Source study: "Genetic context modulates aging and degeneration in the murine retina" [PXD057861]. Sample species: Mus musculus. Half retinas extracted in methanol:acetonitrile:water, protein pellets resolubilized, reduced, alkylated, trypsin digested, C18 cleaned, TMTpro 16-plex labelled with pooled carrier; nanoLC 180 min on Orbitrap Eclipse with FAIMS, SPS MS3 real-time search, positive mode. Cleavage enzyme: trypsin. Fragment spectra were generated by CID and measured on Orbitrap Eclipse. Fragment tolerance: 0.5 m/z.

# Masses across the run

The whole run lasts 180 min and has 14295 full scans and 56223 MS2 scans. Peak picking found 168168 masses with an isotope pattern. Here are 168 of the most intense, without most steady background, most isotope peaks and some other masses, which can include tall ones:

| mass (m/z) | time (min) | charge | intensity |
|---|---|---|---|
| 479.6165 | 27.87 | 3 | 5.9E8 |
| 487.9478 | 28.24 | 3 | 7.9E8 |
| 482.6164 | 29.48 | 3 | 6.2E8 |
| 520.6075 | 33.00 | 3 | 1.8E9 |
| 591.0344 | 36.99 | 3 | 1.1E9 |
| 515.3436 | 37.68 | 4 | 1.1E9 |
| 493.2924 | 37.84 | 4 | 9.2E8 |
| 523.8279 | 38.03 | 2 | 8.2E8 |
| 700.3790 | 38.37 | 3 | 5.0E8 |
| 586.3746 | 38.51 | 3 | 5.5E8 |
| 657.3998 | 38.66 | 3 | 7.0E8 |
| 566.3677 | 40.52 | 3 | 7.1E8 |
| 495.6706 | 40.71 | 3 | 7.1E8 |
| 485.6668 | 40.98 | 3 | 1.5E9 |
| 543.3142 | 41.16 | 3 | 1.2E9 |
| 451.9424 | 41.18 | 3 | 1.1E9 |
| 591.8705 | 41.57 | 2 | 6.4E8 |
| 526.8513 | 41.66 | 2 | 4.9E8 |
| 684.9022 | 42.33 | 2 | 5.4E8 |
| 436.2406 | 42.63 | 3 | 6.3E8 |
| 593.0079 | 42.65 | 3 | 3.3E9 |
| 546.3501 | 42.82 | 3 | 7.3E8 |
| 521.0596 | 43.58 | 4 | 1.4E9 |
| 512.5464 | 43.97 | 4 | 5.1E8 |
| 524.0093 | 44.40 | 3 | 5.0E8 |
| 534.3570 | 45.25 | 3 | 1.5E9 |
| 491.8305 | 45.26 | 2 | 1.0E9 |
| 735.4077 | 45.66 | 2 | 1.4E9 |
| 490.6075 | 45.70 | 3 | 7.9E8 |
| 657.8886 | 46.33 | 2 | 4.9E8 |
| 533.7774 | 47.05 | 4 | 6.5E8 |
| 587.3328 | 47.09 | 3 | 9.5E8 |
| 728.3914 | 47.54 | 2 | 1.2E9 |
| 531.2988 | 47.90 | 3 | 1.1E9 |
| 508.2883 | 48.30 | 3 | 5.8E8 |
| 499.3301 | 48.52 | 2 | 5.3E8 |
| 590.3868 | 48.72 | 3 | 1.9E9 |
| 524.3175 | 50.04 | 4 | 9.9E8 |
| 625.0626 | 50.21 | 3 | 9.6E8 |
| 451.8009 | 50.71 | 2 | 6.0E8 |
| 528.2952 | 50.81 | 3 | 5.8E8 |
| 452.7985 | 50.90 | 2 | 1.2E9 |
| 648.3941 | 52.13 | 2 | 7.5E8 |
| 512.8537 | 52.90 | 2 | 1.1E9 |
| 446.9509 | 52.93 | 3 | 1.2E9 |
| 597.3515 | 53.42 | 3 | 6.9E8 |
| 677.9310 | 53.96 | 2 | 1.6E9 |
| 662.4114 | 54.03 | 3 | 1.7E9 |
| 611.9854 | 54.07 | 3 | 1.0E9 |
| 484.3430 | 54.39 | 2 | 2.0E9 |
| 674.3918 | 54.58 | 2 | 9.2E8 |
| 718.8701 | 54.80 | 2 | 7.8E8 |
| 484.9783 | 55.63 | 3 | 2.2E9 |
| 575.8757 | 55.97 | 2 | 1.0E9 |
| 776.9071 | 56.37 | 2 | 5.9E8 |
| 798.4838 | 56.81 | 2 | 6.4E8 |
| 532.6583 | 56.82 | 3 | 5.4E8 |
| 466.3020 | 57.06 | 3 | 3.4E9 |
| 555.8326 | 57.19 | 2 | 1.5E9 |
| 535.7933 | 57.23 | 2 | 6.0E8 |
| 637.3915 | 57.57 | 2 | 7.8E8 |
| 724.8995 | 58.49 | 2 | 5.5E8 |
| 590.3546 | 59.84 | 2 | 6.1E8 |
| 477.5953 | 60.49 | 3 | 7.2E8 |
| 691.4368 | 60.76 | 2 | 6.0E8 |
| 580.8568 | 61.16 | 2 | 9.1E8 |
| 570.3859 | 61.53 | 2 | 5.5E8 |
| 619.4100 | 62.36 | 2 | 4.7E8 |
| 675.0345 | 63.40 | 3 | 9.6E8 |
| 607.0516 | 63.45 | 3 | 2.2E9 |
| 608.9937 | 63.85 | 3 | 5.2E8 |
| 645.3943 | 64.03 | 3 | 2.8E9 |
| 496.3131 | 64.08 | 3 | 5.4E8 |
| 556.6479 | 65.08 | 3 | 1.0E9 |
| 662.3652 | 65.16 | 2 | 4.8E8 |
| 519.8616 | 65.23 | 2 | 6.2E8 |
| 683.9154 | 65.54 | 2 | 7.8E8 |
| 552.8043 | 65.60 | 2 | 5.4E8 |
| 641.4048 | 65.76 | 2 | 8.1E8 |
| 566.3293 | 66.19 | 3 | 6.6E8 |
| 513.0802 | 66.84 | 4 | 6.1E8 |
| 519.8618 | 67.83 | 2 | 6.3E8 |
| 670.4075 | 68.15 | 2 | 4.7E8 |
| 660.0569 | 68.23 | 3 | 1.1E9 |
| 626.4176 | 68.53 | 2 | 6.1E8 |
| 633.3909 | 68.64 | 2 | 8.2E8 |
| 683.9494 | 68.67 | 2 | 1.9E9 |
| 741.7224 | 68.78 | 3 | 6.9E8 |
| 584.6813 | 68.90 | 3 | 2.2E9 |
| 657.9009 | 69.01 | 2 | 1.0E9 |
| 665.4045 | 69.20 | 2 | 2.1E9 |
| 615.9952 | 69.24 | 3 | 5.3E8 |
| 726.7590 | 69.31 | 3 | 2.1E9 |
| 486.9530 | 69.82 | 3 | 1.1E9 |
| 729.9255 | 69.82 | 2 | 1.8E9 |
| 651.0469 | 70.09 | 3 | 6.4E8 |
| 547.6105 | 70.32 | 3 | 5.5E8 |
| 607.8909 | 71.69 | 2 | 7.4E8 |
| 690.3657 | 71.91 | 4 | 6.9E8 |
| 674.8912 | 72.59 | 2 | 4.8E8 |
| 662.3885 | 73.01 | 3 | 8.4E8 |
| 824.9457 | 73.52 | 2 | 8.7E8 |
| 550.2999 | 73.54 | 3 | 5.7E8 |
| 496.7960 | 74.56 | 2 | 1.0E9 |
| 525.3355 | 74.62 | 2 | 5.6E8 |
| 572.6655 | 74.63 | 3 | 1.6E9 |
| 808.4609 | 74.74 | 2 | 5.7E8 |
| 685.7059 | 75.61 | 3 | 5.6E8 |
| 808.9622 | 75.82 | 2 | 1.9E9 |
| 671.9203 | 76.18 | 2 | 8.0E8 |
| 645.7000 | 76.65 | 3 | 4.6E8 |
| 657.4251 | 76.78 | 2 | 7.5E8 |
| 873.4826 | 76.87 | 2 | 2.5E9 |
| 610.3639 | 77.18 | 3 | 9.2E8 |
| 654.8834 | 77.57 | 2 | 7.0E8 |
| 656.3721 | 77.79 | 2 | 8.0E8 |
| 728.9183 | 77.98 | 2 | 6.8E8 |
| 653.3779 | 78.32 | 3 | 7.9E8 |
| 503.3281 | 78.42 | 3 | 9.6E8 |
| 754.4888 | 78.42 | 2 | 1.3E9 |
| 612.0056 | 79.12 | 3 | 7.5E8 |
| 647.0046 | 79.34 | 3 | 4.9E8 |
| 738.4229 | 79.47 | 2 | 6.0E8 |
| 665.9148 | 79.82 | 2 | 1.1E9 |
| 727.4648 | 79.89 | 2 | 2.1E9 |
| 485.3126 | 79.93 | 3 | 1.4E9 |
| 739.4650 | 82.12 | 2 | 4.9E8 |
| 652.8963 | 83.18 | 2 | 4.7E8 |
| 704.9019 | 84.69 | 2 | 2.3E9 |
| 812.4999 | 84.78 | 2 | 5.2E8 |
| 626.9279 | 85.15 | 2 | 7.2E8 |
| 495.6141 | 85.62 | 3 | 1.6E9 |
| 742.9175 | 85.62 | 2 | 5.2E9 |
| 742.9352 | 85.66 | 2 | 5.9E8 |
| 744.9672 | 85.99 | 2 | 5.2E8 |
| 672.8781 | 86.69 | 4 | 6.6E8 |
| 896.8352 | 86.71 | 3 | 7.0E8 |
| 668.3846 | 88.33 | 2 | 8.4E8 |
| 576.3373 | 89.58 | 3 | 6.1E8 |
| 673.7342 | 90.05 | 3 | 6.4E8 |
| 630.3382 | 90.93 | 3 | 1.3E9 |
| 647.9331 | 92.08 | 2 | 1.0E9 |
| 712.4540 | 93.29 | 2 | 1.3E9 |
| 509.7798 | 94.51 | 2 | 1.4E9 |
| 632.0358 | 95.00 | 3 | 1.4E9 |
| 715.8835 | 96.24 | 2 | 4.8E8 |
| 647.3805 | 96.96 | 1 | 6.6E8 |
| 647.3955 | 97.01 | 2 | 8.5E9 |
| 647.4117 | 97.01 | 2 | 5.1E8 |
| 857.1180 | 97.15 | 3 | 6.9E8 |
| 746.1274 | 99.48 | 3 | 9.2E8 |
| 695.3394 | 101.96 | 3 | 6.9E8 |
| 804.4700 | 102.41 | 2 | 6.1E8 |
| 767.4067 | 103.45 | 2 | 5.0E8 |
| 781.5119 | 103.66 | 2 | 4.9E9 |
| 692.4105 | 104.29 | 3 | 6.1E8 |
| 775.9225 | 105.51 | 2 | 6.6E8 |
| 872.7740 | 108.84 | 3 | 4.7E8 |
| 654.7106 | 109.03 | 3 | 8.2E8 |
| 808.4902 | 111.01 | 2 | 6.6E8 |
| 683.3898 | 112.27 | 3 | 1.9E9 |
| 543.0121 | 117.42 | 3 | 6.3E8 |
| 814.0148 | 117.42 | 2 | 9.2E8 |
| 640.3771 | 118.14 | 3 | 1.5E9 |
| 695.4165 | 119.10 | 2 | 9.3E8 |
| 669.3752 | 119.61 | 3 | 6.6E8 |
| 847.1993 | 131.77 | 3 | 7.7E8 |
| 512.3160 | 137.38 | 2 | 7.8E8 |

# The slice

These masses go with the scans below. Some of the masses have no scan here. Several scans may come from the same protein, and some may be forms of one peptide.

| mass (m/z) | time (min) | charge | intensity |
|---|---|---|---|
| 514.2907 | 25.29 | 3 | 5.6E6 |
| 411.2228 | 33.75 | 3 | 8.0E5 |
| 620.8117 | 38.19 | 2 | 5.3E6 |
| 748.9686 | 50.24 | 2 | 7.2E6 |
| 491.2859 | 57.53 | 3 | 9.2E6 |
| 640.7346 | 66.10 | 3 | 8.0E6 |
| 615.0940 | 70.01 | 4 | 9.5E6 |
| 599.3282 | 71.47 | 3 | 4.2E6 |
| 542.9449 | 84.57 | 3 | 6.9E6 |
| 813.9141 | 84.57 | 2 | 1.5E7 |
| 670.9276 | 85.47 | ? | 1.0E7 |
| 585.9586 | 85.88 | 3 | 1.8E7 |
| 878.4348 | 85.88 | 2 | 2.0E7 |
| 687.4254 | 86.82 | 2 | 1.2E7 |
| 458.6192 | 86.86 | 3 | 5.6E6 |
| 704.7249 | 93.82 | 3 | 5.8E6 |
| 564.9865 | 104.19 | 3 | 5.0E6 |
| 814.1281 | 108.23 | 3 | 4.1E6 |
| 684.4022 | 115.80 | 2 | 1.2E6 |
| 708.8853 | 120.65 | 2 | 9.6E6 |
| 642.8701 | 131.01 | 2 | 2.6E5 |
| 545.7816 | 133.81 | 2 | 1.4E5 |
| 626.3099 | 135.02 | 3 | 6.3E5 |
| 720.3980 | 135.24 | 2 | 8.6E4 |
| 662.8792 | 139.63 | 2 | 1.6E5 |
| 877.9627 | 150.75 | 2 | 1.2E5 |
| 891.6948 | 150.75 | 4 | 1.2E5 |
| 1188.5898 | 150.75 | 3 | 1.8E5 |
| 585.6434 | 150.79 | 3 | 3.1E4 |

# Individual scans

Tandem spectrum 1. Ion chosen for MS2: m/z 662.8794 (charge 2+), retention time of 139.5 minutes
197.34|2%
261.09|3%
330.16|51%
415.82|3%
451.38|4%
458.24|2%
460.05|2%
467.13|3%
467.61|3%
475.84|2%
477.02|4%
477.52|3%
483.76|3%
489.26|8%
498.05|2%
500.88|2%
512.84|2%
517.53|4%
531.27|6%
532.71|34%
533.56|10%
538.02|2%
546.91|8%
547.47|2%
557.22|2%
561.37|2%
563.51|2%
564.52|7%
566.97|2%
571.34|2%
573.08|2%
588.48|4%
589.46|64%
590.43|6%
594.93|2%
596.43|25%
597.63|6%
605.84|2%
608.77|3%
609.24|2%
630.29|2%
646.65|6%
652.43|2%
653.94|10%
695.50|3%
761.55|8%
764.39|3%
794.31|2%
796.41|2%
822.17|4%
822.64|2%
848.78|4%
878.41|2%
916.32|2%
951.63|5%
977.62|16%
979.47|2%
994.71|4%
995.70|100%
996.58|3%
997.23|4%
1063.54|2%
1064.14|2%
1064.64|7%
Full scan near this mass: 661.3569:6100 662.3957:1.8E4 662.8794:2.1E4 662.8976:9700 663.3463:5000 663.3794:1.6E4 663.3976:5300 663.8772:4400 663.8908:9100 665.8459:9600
Peak assignments:
y3 +PVD	330.16
y6 +MSF	695.50
y7 +V	794.31
b4	761.55
b6 +SF	995.70
b6-H2O	977.62
parent-H2O++	653.94
b6 13C	996.58
Best candidate: (+304.21)-IIVMSFPVD
Match confidence: confident, 99%

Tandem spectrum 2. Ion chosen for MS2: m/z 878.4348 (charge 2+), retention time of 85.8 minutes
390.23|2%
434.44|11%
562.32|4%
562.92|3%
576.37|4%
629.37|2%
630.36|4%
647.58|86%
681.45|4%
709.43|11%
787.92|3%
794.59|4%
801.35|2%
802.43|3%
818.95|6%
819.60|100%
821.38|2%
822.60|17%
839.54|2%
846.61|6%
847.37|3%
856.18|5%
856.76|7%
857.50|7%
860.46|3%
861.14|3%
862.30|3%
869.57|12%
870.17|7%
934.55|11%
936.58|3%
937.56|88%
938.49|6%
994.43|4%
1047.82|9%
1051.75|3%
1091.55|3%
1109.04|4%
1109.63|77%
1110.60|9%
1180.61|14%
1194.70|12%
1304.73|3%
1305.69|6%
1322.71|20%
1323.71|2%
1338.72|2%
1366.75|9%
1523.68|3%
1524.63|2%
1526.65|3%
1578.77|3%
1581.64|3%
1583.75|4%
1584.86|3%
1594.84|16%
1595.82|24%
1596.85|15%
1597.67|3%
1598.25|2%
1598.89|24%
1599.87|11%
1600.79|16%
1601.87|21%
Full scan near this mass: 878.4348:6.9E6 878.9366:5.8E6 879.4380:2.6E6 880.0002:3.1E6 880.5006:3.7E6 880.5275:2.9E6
Peak assignments:
y3 +TNR	390.23
y4 +W	576.37
y5 +A	647.58
y7 +GD	819.60
y8 +D	934.55
y9 +L	1047.82
y10 +F	1194.70
y11 +Q	1322.71
b1 +(+304.21)-E	434.44
b2 +Q	562.32
b3 +F	709.43
b4 +L	822.60
b5 +D	937.56
b7 +GD	1109.63
b8 +A	1180.61
b9 +W	1366.75
y5-H2O	629.37
y5-NH3	630.36
y7-H2O	801.35
y7-NH3	802.43
y11-H2O	1304.73
y11-NH3	1305.69
b7-H2O	1091.55
a3	681.45
a4	794.59
a9	1338.72
parent-H2O++	869.57
b5 13C	938.49
b7 13C	1110.60
y11 13C	1323.71
Best candidate: (+304.21)-EQFLDGDAWTNR
Match confidence: confident, 99%

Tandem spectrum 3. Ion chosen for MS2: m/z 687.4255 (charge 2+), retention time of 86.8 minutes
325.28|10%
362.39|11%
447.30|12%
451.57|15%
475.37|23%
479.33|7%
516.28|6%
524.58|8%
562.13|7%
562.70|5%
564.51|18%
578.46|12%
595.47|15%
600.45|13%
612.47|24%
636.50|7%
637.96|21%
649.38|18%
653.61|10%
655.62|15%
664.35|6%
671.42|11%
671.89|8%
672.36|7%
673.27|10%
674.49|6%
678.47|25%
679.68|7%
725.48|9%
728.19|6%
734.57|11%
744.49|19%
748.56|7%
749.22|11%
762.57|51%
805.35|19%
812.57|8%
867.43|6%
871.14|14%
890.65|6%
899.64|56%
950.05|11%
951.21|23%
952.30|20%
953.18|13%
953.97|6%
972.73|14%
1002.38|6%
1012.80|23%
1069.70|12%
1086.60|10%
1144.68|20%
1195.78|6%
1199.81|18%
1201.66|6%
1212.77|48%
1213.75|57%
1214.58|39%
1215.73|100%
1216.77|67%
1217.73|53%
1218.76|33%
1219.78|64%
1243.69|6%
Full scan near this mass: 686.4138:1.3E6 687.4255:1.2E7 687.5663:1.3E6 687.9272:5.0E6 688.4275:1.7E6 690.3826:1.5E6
Peak assignments:
y5	612.47
y6 +I	725.48
y7 +S	812.57
y8 +S	899.64
y9 +I	1012.80
b1 +(+304.21)-G	362.39
b2 +I	475.37
b4 +SS	649.38
b5 +I	762.57
b7 +PI	972.73
b8 +N	1086.60
b9 +L	1199.81
y5-NH3	595.47
b5-H2O	744.49
b8-NH3	1069.70
a2	447.30
a5	734.57
parent-H2O++	678.47
Best candidate: (+304.21)-GISSIPINLR
Match confidence: confident, 99%

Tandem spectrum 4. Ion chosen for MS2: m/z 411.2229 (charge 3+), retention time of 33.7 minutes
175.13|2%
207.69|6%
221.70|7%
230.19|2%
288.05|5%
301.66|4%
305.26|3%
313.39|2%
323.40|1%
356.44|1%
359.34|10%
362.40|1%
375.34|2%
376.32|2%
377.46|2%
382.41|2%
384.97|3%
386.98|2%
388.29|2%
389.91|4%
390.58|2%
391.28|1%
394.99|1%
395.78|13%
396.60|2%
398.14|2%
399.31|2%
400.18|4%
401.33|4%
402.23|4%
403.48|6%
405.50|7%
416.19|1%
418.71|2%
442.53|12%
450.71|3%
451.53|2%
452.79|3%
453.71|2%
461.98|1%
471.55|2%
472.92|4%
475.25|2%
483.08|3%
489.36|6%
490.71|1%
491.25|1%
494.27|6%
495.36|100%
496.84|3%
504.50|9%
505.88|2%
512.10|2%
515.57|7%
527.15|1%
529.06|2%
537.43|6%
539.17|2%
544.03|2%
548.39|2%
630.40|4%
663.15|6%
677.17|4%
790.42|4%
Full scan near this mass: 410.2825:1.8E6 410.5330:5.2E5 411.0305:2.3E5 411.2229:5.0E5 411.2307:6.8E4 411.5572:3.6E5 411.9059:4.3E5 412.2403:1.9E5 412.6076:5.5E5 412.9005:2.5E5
Peak assignments:
y5	630.40
y6 +C(+57.02)	790.42
y6++	395.78
b1 +(+304.21)-H	442.53
b3++ +C(+57.02)D	359.34
Best candidate: (+304.21)-HC(+57.02)DLQVR
Match confidence: tentative, 45%
Other contenders: (+304.21)-HC(+57.02)DNLLR (doubtful, 15%)
More than one sequence is compatible with the scan.

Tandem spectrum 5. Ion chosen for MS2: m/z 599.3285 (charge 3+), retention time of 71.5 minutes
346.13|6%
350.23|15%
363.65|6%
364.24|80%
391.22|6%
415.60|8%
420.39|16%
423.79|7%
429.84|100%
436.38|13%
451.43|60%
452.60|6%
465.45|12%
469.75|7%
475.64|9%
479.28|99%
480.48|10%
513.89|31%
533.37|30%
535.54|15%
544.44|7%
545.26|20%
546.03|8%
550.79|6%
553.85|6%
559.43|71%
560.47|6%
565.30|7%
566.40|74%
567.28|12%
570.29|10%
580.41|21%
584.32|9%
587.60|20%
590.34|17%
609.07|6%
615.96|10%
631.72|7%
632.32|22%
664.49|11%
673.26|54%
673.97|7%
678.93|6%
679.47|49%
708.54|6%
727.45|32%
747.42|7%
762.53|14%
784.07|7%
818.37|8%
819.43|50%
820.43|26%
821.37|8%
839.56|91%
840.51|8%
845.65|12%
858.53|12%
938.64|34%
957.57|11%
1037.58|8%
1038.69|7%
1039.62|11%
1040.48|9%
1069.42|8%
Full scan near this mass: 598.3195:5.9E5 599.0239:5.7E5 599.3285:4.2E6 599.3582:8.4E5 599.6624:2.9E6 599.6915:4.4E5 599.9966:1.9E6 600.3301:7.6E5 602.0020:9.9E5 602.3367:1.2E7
Peak assignments:
y1 +K(+304.21)	451.43
y2 +D	566.40
y3 +L	679.47
y4 +C(+57.02)	839.56
y4++	420.39
y5 +V	938.64
y5++	469.75
y6++ +M	535.54
y8++ +GH	632.32
b2 +(+304.21)-ID	533.37
b3 +G	590.34
b4 +H	727.45
b4++	364.24
b5 +M	858.53
b5++	429.84
b6 +V	957.57
b6++	479.28
b7++ +C(+57.02)	559.43
b8++ +L	615.96
b9++ +D	673.26
b9-H2O++	664.49
y1 13C	452.60
y2 13C	567.28
Best candidate: (+304.21)-IDGHMVC(+57.02)LDK(+304.21)
Match confidence: confident, 99%

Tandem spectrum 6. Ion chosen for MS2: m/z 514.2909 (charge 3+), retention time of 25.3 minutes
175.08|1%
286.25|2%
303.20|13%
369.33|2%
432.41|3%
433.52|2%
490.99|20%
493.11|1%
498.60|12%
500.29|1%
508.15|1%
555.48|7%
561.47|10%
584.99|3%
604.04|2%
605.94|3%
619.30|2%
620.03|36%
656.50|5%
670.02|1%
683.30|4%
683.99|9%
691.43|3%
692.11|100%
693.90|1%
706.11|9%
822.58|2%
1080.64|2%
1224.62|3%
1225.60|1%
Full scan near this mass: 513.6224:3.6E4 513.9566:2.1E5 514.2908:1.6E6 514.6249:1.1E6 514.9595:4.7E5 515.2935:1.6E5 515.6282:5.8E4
Peak assignments:
y2 +QR	303.20
y3 +E	432.41
y4 +E	561.47
b3++ +(+304.21)-K(+304.21)QD	490.99
b4++ +E	555.48
b5++ +E	620.03
b6++ +Q	683.99
Best candidate: (+304.21)-K(+304.21)QDEEQR
Match confidence: confident, 98%

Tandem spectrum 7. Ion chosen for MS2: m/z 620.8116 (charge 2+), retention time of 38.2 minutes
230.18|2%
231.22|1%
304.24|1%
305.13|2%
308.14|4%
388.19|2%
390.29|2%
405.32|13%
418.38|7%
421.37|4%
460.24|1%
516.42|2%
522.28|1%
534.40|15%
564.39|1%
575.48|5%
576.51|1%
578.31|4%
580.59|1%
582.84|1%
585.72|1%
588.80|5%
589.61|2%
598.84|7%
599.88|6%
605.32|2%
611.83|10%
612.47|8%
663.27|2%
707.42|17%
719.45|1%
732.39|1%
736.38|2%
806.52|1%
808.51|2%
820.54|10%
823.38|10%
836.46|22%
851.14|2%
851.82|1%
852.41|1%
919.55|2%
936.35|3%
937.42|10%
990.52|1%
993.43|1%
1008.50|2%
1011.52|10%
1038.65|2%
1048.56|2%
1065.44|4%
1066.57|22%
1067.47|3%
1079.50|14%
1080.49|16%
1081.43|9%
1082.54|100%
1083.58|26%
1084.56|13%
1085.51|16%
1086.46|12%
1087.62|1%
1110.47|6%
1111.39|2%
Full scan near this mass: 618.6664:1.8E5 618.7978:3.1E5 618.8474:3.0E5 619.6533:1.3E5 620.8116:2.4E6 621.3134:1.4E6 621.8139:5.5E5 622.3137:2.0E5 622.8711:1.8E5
Peak assignments:
y2 +ER	304.24
y3 +T	405.32
y4 +E	534.40
y5 +E	663.27
y6 +C(+57.02)	823.38
b1 +(+304.21)-L	418.38
b2 +C(+57.02)	578.31
b3 +E	707.42
b4 +E	836.46
b5 +T	937.42
b6 +E	1066.57
y3-NH3	388.19
b6-H2O	1048.56
parent-H2O++	611.83
b6 13C	1067.47
Best candidate: (+304.21)-LC(+57.02)EETER
Match confidence: confident, 99%

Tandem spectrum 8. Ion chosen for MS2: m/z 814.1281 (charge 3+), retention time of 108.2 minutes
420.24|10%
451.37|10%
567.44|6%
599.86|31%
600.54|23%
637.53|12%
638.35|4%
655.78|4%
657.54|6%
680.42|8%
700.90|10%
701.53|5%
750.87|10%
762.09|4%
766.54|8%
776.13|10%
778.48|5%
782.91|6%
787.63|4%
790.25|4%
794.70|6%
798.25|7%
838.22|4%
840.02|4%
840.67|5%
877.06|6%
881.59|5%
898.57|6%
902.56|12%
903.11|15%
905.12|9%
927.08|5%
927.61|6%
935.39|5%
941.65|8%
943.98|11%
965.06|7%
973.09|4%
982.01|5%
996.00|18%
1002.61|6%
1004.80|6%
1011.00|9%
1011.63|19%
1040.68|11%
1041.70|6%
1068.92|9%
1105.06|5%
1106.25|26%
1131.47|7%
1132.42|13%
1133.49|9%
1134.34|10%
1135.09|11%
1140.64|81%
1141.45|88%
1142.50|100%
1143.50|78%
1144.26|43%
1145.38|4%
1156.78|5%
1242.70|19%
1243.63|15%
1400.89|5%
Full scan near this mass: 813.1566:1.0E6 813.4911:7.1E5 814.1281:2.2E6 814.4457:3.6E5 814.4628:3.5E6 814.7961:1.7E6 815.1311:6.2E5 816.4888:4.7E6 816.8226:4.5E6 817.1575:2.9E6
Peak assignments:
y1 +K(+304.21)	451.37
y2 +W	637.53
y3 +E	766.54
y4++ +K(+304.21)	599.86
y5++ +D	657.54
y6 +S	1400.89
y6++	700.90
y7++ +V	750.87
y11++	1011.00
b1 +(+304.21)-D	420.24
b2 +F	567.44
b3 +I	680.42
b5 +NF	941.65
b6 +V	1040.68
b8 +SD	1242.70
b9++ +K(+304.21)	838.22
b10++ +E	902.56
b11++ +W	996.00
y2 13C	638.35
b6 13C	1041.70
b8 13C	1243.63
Best candidate: (+304.21)-DFINFVSDK(+304.21)EWK(+304.21)
Match confidence: confident, 99%

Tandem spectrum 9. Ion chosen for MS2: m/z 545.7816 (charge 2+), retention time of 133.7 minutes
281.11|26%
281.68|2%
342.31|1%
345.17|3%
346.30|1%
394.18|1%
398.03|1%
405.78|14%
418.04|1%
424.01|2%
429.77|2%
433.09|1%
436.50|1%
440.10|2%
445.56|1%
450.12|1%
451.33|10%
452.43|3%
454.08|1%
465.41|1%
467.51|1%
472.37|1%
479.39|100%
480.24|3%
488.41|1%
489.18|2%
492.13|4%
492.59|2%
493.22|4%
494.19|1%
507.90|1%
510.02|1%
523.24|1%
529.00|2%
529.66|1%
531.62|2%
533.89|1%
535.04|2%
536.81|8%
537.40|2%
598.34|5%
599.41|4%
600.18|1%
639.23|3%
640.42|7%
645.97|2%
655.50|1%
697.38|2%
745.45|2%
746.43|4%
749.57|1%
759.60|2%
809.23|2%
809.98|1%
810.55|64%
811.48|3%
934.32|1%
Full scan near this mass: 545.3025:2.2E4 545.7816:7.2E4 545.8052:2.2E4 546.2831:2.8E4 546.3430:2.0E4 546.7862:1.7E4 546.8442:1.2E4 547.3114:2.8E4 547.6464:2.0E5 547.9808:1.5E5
Peak assignments:
y2 +FD	281.11
y4 +GL	451.33
y5 +F	598.34
b3 +(+304.21)-MGF	640.42
b4 +G	697.38
b5 +L	810.55
parent-H2O++	536.81
y4 13C	452.43
b5 13C	811.48
Best candidate: (+304.21)-MGFGLFD
Match confidence: confident, 98%

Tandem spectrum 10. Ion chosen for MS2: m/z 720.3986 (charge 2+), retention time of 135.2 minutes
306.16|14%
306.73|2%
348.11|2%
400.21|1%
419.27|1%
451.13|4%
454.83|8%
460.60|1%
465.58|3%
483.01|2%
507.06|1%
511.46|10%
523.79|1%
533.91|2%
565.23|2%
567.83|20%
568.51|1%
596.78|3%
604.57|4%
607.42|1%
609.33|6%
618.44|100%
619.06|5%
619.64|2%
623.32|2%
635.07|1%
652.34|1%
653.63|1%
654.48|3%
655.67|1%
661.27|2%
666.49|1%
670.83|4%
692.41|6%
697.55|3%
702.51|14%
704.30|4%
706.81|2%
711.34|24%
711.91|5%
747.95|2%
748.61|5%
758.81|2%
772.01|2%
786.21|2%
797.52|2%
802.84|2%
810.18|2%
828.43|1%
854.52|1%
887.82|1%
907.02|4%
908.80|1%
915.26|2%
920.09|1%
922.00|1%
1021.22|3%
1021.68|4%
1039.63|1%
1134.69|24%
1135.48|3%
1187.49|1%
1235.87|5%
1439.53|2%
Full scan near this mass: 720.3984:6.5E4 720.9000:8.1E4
Peak assignments:
y2 +TW	306.16
y5 +C(+57.02)LL	692.41
b5	748.61
b7 +C(+57.02)L	1021.68
b8 +L	1134.69
b9 +T	1235.87
b4-NH3 or b9++	618.44
parent-H2O++	711.34
Best candidate: (+304.21)-TTAGLC(+57.02)LLTW
Match confidence: confident, 99%

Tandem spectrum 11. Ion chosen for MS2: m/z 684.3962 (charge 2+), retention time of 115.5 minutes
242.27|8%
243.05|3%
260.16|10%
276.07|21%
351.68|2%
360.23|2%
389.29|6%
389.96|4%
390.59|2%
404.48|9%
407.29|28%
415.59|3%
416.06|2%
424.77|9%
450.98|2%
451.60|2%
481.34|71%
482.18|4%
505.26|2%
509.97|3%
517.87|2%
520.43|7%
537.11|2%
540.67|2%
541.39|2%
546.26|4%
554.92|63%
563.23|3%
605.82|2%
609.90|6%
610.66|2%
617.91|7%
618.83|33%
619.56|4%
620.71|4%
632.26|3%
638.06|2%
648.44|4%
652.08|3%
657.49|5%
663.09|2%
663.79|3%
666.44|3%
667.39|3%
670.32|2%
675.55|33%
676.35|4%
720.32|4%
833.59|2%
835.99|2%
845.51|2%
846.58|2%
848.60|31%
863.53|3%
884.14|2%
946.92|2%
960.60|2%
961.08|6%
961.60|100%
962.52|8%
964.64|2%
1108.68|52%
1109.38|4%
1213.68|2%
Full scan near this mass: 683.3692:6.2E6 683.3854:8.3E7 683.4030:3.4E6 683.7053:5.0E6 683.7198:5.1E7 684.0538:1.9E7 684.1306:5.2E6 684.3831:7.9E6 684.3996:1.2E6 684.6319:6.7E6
Peak assignments:
y2 +QL	260.16
y3 +F	407.29
y4 +I	520.43
y5 +Q	648.44
y7 +NT	863.53
b1 +(+304.21)-V	404.48
b3 +TN	619.56
b4 +T	720.32
b5 +Q	848.60
b6 +I	961.60
b7 +F	1108.68
y2-H2O	242.27
y3-H2O	389.29
parent-H2O++	675.55
b6 13C	962.52
Best candidate: (+304.21)-VTNTQIFQL
Match confidence: confident, 99%

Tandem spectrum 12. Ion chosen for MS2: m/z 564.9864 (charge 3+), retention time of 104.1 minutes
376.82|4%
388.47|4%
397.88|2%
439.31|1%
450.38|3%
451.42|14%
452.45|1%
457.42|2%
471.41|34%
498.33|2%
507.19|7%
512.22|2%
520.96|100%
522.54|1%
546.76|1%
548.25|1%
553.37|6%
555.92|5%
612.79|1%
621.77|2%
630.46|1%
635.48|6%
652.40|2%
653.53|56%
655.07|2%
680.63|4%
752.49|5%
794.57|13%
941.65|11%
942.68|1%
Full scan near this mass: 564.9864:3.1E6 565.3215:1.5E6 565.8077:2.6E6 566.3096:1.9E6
Compared with scan 8, the neutral mass is about 747.43 Da lighter. Recurring here: scan 8's b3, b5 and y1. Shifted by that mass, divided by the ion's charge: that scan's y6 to 653.53 (y3 here), y7++ to 376.82 (y4++ here).
Peak assignments:
y1 +K(+304.21)	451.42
y3 +SD	653.53
y4 +V	752.49
y4++	376.82
y5++ +F	450.38
b3 +(+304.21)-DFI	680.63
b4 +N	794.57
b5 +F	941.65
b5++	471.41
b6++ +V	520.96
y3-H2O	635.48
y1 13C	452.45
b5 13C	942.68
Best candidate: (+304.21)-DFINFVSDK(+304.21)
Match confidence: confident, 99%

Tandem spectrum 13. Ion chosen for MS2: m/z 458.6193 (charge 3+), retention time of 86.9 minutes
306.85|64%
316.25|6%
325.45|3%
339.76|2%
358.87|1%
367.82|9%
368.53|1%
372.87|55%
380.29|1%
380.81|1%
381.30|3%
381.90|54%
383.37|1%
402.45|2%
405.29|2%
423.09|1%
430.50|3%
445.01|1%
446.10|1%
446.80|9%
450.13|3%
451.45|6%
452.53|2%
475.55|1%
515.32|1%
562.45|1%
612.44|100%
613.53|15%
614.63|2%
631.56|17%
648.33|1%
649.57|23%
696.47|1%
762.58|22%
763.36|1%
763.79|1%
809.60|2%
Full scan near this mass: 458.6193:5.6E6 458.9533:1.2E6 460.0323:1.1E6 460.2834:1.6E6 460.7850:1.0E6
Same neutral mass as scan 3, in a different charge state and at about the same time. The peaks in common include scan 3's b4, b5 and y5.
Peak assignments:
y3 +NLR	402.45
y5 +PI	612.44
y5++	306.85
b4	649.57
b4++	325.45
b5 +I	762.58
b5++	381.90
b6++ +P	430.50
b4-H2O	631.56
b5-H2O++	372.87
y5 13C	613.53
Best candidate: (+304.21)-GISSIPINLR
Match confidence: confident, 99%

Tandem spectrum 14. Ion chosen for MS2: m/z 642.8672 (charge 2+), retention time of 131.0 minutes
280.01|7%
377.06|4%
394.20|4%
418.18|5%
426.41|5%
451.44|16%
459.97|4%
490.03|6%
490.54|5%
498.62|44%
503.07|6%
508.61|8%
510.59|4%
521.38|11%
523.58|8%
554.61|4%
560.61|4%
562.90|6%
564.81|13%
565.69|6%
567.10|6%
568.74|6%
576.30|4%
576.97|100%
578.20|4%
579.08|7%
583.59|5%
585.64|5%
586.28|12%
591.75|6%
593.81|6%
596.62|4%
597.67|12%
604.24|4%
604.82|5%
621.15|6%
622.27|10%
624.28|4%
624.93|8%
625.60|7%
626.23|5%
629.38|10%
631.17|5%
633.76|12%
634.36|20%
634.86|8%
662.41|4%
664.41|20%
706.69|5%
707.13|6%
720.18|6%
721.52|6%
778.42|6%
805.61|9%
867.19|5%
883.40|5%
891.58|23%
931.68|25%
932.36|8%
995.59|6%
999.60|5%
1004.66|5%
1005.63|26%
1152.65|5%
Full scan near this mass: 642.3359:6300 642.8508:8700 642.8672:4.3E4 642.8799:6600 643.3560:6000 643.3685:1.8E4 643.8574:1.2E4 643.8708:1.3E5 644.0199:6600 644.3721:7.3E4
Peak assignments:
y2 +FN	280.01
y3 +N	394.20
y6 +GGL	621.15
b1 +(+304.21)-L	418.18
b3 +FV	664.41
b4 +G	721.52
b5 +G	778.42
b6 +L	891.58
b7 +N	1005.63
b8 +F	1152.65
y3-NH3	377.06
y6-NH3	604.24
parent-H2O++	633.76
Best candidate: (+304.21)-LFVGGLNFN
Match confidence: confident, 99%

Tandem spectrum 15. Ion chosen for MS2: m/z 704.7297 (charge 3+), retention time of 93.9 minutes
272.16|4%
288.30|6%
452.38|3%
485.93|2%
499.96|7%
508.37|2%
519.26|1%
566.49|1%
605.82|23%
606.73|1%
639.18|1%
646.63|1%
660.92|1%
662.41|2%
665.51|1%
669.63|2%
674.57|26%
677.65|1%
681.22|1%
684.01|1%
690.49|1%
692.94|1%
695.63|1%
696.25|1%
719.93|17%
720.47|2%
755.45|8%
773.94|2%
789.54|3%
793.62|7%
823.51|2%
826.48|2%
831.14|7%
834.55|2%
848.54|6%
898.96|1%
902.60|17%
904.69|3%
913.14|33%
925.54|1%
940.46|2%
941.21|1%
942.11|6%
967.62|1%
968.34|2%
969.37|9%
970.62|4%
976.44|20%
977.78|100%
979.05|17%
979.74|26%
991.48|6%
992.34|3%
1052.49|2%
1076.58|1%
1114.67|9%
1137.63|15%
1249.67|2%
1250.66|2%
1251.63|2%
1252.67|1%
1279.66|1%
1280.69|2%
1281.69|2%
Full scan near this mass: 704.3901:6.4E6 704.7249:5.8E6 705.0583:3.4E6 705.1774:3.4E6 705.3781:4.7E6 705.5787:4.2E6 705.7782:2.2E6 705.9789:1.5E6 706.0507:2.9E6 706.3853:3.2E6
Peak assignments:
y2 +LR	288.30
y5 +AWE	674.57
y6 +D	789.54
y7 +I	902.60
y9 +PD	1114.67
y11++ +NK(+304.21)	831.14
b1 +(+304.21)-F	452.38
b3++ +NK(+304.21)	499.96
b5++ +PD	605.82
b6++ +I	662.41
b7++ +D	719.93
b8++ +A	755.45
b9++ +W	848.54
b10++ +E	913.14
b11++ +L	969.37
Best candidate: (+304.21)-FNK(+304.21)PDIDAWELR
Match confidence: confident, 99%

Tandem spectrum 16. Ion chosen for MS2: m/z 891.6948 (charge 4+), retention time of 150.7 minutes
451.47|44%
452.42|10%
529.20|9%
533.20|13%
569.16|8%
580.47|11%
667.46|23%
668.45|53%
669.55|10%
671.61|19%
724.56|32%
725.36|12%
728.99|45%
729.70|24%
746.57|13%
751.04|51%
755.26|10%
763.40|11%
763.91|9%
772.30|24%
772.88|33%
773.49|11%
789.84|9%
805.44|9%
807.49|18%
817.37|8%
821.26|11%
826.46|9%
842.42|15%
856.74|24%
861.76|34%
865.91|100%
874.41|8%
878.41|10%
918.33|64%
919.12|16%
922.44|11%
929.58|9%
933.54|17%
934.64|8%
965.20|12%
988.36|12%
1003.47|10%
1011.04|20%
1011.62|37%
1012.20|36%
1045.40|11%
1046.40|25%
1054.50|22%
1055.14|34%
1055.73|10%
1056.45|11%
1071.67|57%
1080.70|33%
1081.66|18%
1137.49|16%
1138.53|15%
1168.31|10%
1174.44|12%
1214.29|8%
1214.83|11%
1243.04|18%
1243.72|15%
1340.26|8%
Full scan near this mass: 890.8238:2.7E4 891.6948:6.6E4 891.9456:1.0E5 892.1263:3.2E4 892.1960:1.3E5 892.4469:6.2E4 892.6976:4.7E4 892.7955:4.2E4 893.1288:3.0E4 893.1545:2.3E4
Peak assignments:
y1 +K(+304.21)	451.47
y2 +E	580.47
y3 +S	667.46
y4 +G	724.56
y9++	671.61
y10++ +D	728.99
y18++	1214.29
y19++ +G	1243.04
b3 +(+304.21)-FSE	668.45
b6 +PPA	933.54
b7 +F	1080.70
b13++	861.76
b14++ +L	918.33
b15++ +W	1011.04
b3 13C	669.55
b6 13C	934.64
b7 13C	1081.66
Best candidate: (+304.21)-FSEPPAFGPVC(+57.02)DLLWSDPLEDYGSEK(+304.21)
Match confidence: confident, 99%

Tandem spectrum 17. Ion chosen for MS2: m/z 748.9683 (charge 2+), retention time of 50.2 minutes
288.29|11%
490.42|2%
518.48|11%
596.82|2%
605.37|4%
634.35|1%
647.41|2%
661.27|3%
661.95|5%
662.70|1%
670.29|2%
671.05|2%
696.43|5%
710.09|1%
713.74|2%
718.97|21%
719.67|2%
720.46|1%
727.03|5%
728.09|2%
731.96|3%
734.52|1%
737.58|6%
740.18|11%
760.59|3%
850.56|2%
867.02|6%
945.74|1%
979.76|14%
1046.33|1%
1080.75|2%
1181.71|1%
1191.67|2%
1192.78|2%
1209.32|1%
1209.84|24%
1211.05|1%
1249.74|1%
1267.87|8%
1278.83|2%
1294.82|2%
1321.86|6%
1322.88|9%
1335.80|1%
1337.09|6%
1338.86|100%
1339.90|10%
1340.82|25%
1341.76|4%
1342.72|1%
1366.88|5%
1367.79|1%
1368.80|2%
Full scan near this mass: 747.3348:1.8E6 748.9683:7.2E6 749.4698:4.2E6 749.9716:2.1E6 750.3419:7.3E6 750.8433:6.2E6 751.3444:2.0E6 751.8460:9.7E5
Peak assignments:
y2 +LR	288.29
y4 +ET	518.48
y6 +EL	760.59
b1 +(+304.21)-K(+304.21)	737.58
b3 +EL	979.76
b5 +ET	1209.84
b6 +L	1322.88
b5-NH3	1192.78
parent-H2O++	740.18
Best candidate: (+304.21)-K(+304.21)ELETLR
Match confidence: doubtful, 35%

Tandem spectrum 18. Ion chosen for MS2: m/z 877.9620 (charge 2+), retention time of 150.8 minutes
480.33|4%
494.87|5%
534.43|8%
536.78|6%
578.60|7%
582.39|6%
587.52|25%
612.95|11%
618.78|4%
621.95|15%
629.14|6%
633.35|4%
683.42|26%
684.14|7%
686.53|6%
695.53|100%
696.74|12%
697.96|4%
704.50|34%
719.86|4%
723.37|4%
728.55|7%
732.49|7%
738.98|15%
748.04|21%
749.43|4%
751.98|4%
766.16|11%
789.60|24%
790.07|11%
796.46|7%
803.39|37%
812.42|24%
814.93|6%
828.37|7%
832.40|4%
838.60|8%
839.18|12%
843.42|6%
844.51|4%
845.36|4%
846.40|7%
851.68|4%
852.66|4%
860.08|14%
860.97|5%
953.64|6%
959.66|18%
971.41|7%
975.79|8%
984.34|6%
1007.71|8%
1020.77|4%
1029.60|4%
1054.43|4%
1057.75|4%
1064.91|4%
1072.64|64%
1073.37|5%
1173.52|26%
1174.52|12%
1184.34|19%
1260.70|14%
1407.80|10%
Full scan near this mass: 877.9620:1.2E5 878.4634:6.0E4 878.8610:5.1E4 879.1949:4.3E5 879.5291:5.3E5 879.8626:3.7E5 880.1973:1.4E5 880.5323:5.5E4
Peak assignments:
y5	582.39
y6 +T	683.42
y7 +I	796.46
b3 +(+304.21)-TYY	732.49
b4 +N	846.40
b5 +L	959.66
b6 +I	1072.64
b8 +TS	1260.70
b9 +F	1407.80
b4-H2O	828.37
a3	704.50
Best candidate: (+304.21)-TYYNLITSFSEL
Match confidence: confident, 99%

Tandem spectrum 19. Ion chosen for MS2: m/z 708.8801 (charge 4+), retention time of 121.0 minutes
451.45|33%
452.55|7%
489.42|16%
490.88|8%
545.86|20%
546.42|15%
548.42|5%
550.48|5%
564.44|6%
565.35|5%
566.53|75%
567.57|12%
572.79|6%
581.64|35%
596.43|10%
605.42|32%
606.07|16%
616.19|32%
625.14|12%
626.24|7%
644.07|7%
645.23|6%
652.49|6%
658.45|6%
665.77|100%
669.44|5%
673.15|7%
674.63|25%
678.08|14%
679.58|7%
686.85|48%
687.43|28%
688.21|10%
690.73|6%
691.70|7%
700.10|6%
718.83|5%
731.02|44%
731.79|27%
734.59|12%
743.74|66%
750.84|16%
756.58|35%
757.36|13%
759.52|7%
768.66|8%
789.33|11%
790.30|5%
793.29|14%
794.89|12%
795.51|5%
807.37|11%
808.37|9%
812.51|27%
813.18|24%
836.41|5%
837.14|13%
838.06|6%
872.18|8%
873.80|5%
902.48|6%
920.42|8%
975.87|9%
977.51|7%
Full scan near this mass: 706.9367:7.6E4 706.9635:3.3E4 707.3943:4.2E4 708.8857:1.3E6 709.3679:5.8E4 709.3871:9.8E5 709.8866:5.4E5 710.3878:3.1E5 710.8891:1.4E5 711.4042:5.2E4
Peak assignments:
y1 +K(+304.21)	451.45
y2 +D	566.53
y8++	605.42
y9++ +Y	686.85
y10++ +L	743.74
y11++ +V	793.29
y12++ +S	836.41
y13++ +A	872.18
b6	920.42
b7 +G	977.51
b10++ +LAS	625.14
b11++ +V	674.63
b12++ +L	731.02
b13++ +Y	812.51
b6-H2O	902.48
y1 13C	452.55
y2 13C	567.57
Best candidate: (+304.21)-SINSVDGLASVLYPGC(+57.02)DTLDK(+304.21)
Match confidence: confident, 99%

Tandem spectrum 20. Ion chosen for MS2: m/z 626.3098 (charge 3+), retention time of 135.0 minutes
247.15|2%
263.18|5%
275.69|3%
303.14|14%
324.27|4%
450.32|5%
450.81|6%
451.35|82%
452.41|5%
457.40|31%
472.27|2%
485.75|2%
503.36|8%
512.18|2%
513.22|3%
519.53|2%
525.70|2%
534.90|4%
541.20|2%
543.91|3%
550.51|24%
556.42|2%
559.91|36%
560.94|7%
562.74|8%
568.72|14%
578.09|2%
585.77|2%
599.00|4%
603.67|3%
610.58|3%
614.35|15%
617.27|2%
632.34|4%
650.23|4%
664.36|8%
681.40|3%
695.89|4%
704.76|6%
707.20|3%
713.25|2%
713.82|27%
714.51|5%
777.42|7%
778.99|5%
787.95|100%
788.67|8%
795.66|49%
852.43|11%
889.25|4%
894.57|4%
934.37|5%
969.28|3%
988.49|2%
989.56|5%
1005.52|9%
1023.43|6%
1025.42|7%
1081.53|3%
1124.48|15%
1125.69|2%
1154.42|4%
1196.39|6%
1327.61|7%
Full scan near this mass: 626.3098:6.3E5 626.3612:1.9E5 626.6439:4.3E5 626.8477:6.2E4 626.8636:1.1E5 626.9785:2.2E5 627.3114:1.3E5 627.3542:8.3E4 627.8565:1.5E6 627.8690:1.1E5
Peak assignments:
y1 +K(+304.21)	451.35
y2 +V	550.51
y2++	275.69
y3 +M	681.40
y5++ +FD	472.27
y8++ +GGL	585.77
y9++ +G	614.35
y10++ +Y	695.89
y12++ +PS	787.95
y13++ +E	852.43
b2 +(+42.01)-ME	303.14
b5 +PSY	650.23
b6 +G	707.20
b9 +GGL	934.37
b10 +F	1081.53
b12 +DM	1327.61
b12++	664.36
b13++ +V	713.82
b5-H2O	632.34
y1 13C	452.41
Best candidate: (+42.01)-MEPSYGGGLFDMVK(+304.21)
Match confidence: confident, 99%

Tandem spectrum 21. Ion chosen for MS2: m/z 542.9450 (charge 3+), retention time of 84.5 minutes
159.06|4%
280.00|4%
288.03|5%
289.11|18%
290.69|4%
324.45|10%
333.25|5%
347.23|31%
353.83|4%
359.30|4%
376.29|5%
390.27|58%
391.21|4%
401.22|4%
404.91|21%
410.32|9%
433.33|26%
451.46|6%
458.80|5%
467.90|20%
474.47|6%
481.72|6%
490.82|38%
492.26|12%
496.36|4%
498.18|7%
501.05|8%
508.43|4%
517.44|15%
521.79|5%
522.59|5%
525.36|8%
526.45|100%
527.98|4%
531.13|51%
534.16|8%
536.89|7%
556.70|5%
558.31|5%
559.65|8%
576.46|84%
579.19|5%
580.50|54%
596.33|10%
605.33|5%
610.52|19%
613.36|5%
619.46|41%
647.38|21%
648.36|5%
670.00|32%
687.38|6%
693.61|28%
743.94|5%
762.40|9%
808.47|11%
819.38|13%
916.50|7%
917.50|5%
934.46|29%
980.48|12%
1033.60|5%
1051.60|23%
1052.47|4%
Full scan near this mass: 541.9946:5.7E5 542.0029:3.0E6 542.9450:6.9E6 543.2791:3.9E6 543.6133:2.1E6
Compared with scan 2, the neutral mass is about 129.04 Da lighter. The peaks in common include that scan's y3, y4, y5, y7 and y8. Shifted by that mass: that scan's b2 to 433.33 (b1 here), b3 to 580.50 (b2 here), b4 to 693.61 (b3 here), b5 to 808.47 (b4 here), b7 to 980.48 (b6 here).
Peak assignments:
y3 +TNR	390.27
y4 +W	576.46
y5 +A	647.38
y5++	324.45
y6 +D	762.40
y7 +G	819.38
y7++	410.32
y8 +D	934.46
y8++	467.90
b1 +(+304.21)-Q	433.33
b2 +F	580.50
b3 +L	693.61
b3++	347.23
b4 +D	808.47
b4++	404.91
b6 +GD	980.48
b6++	490.82
b7 +A	1051.60
b7++	526.45
b8++ +W	619.46
b9++ +T	670.00
y4-H2O	558.31
y8-H2O++	458.80
b7-H2O	1033.60
b7-H2O++	517.44
b8-H2O++	610.52
y2 or y4++	289.11
immonium W	159.06
y3 13C	391.21
y5 13C	648.36
b7 13C	1052.47
Best candidate: (+304.21)-QFLDGDAWTNR
Match confidence: confident, 99%

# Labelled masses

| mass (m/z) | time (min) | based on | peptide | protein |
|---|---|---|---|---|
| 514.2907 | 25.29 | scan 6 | (+304.21)-K(+304.21)QDEEQR | Calr |
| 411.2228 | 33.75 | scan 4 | (+304.21)-HC(+57.02)DLQVR (only a guess) | Eif3a, if the peptide is right |
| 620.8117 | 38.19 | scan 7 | (+304.21)-LC(+57.02)EETER | Dnm3 |
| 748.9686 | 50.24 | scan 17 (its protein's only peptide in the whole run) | (+304.21)-K(+304.21)ELETLR (only a guess) | Pitpnb (or a close relative), if the peptide is right (rests on one peptide) |
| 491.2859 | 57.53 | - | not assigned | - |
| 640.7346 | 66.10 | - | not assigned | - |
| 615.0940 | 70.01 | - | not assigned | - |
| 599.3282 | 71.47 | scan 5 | (+304.21)-IDGHMVC(+57.02)LDK(+304.21) | Gpx4 |
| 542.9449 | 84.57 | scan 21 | (+304.21)-QFLDGDAWTNR | Calr |
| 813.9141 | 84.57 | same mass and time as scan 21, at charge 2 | (+304.21)-QFLDGDAWTNR | Calr |
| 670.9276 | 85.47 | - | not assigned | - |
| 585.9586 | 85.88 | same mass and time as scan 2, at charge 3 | (+304.21)-EQFLDGDAWTNR | Calr |
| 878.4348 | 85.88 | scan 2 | (+304.21)-EQFLDGDAWTNR | Calr |
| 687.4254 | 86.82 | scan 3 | (+304.21)-GISSIPINLR | Dnm3 |
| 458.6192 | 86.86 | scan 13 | (+304.21)-GISSIPINLR | Dnm3 |
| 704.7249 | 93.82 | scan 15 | (+304.21)-FNK(+304.21)PDIDAWELR | Cox5a |
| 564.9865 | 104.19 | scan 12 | (+304.21)-DFINFVSDK(+304.21) | Tmx1 |
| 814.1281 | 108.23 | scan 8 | (+304.21)-DFINFVSDK(+304.21)EWK(+304.21) | Tmx1 |
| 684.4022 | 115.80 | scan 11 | (+304.21)-VTNTQIFQL | Dnajc6 |
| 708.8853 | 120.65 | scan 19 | (+304.21)-SINSVDGLASVLYPGC(+57.02)DTLDK(+304.21) | Acsl3 |
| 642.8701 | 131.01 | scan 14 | (+304.21)-LFVGGLNFN | Rbm3 |
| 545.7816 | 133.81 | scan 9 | (+304.21)-MGFGLFD | Rplp2 (or a close relative) |
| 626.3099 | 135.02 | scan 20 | (+42.01)-MEPSYGGGLFDMVK(+304.21) | Dnajc6 |
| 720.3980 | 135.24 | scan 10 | (+304.21)-TTAGLC(+57.02)LLTW | Agk |
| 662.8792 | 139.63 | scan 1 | (+304.21)-IIVMSFPVD | Dnajc6 |
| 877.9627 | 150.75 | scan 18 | (+304.21)-TYYNLITSFSEL | Enoph1 |
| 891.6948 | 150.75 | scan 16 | (+304.21)-FSEPPAFGPVC(+57.02)DLLWSDPLEDYGSEK(+304.21) | Ppp3cc |
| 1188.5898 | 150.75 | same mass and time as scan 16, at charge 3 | (+304.21)-FSEPPAFGPVC(+57.02)DLLWSDPLEDYGSEK(+304.21) | Ppp3cc |
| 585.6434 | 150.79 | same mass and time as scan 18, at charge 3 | (+304.21)-TYYNLITSFSEL | Enoph1 |

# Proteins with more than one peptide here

- Scans 1, 11 and 20: 3 peptides of Auxilin (Dnajc6, Q80TZ3). These scans cover residues 39-52, 98-106 and 340-348 of its 938 residues.
- Scans 2, 6 and 21: 3 peptides of Calreticulin (Calr, P14211). These scans cover residues 25-36 and 360-366 of its 416 residues.
- Scans 3, 7 and 13: 2 peptides of Dynamin-3 (Dnm3, Q8BZ98). These scans cover residues 114-123 and 452-458 of its 863 residues.
- Scans 8 and 12: 2 peptides of Thioredoxin-related transmembrane protein 1 (Tmx1, Q8VBT0). These scans cover residues 122-133 of its 278 residues.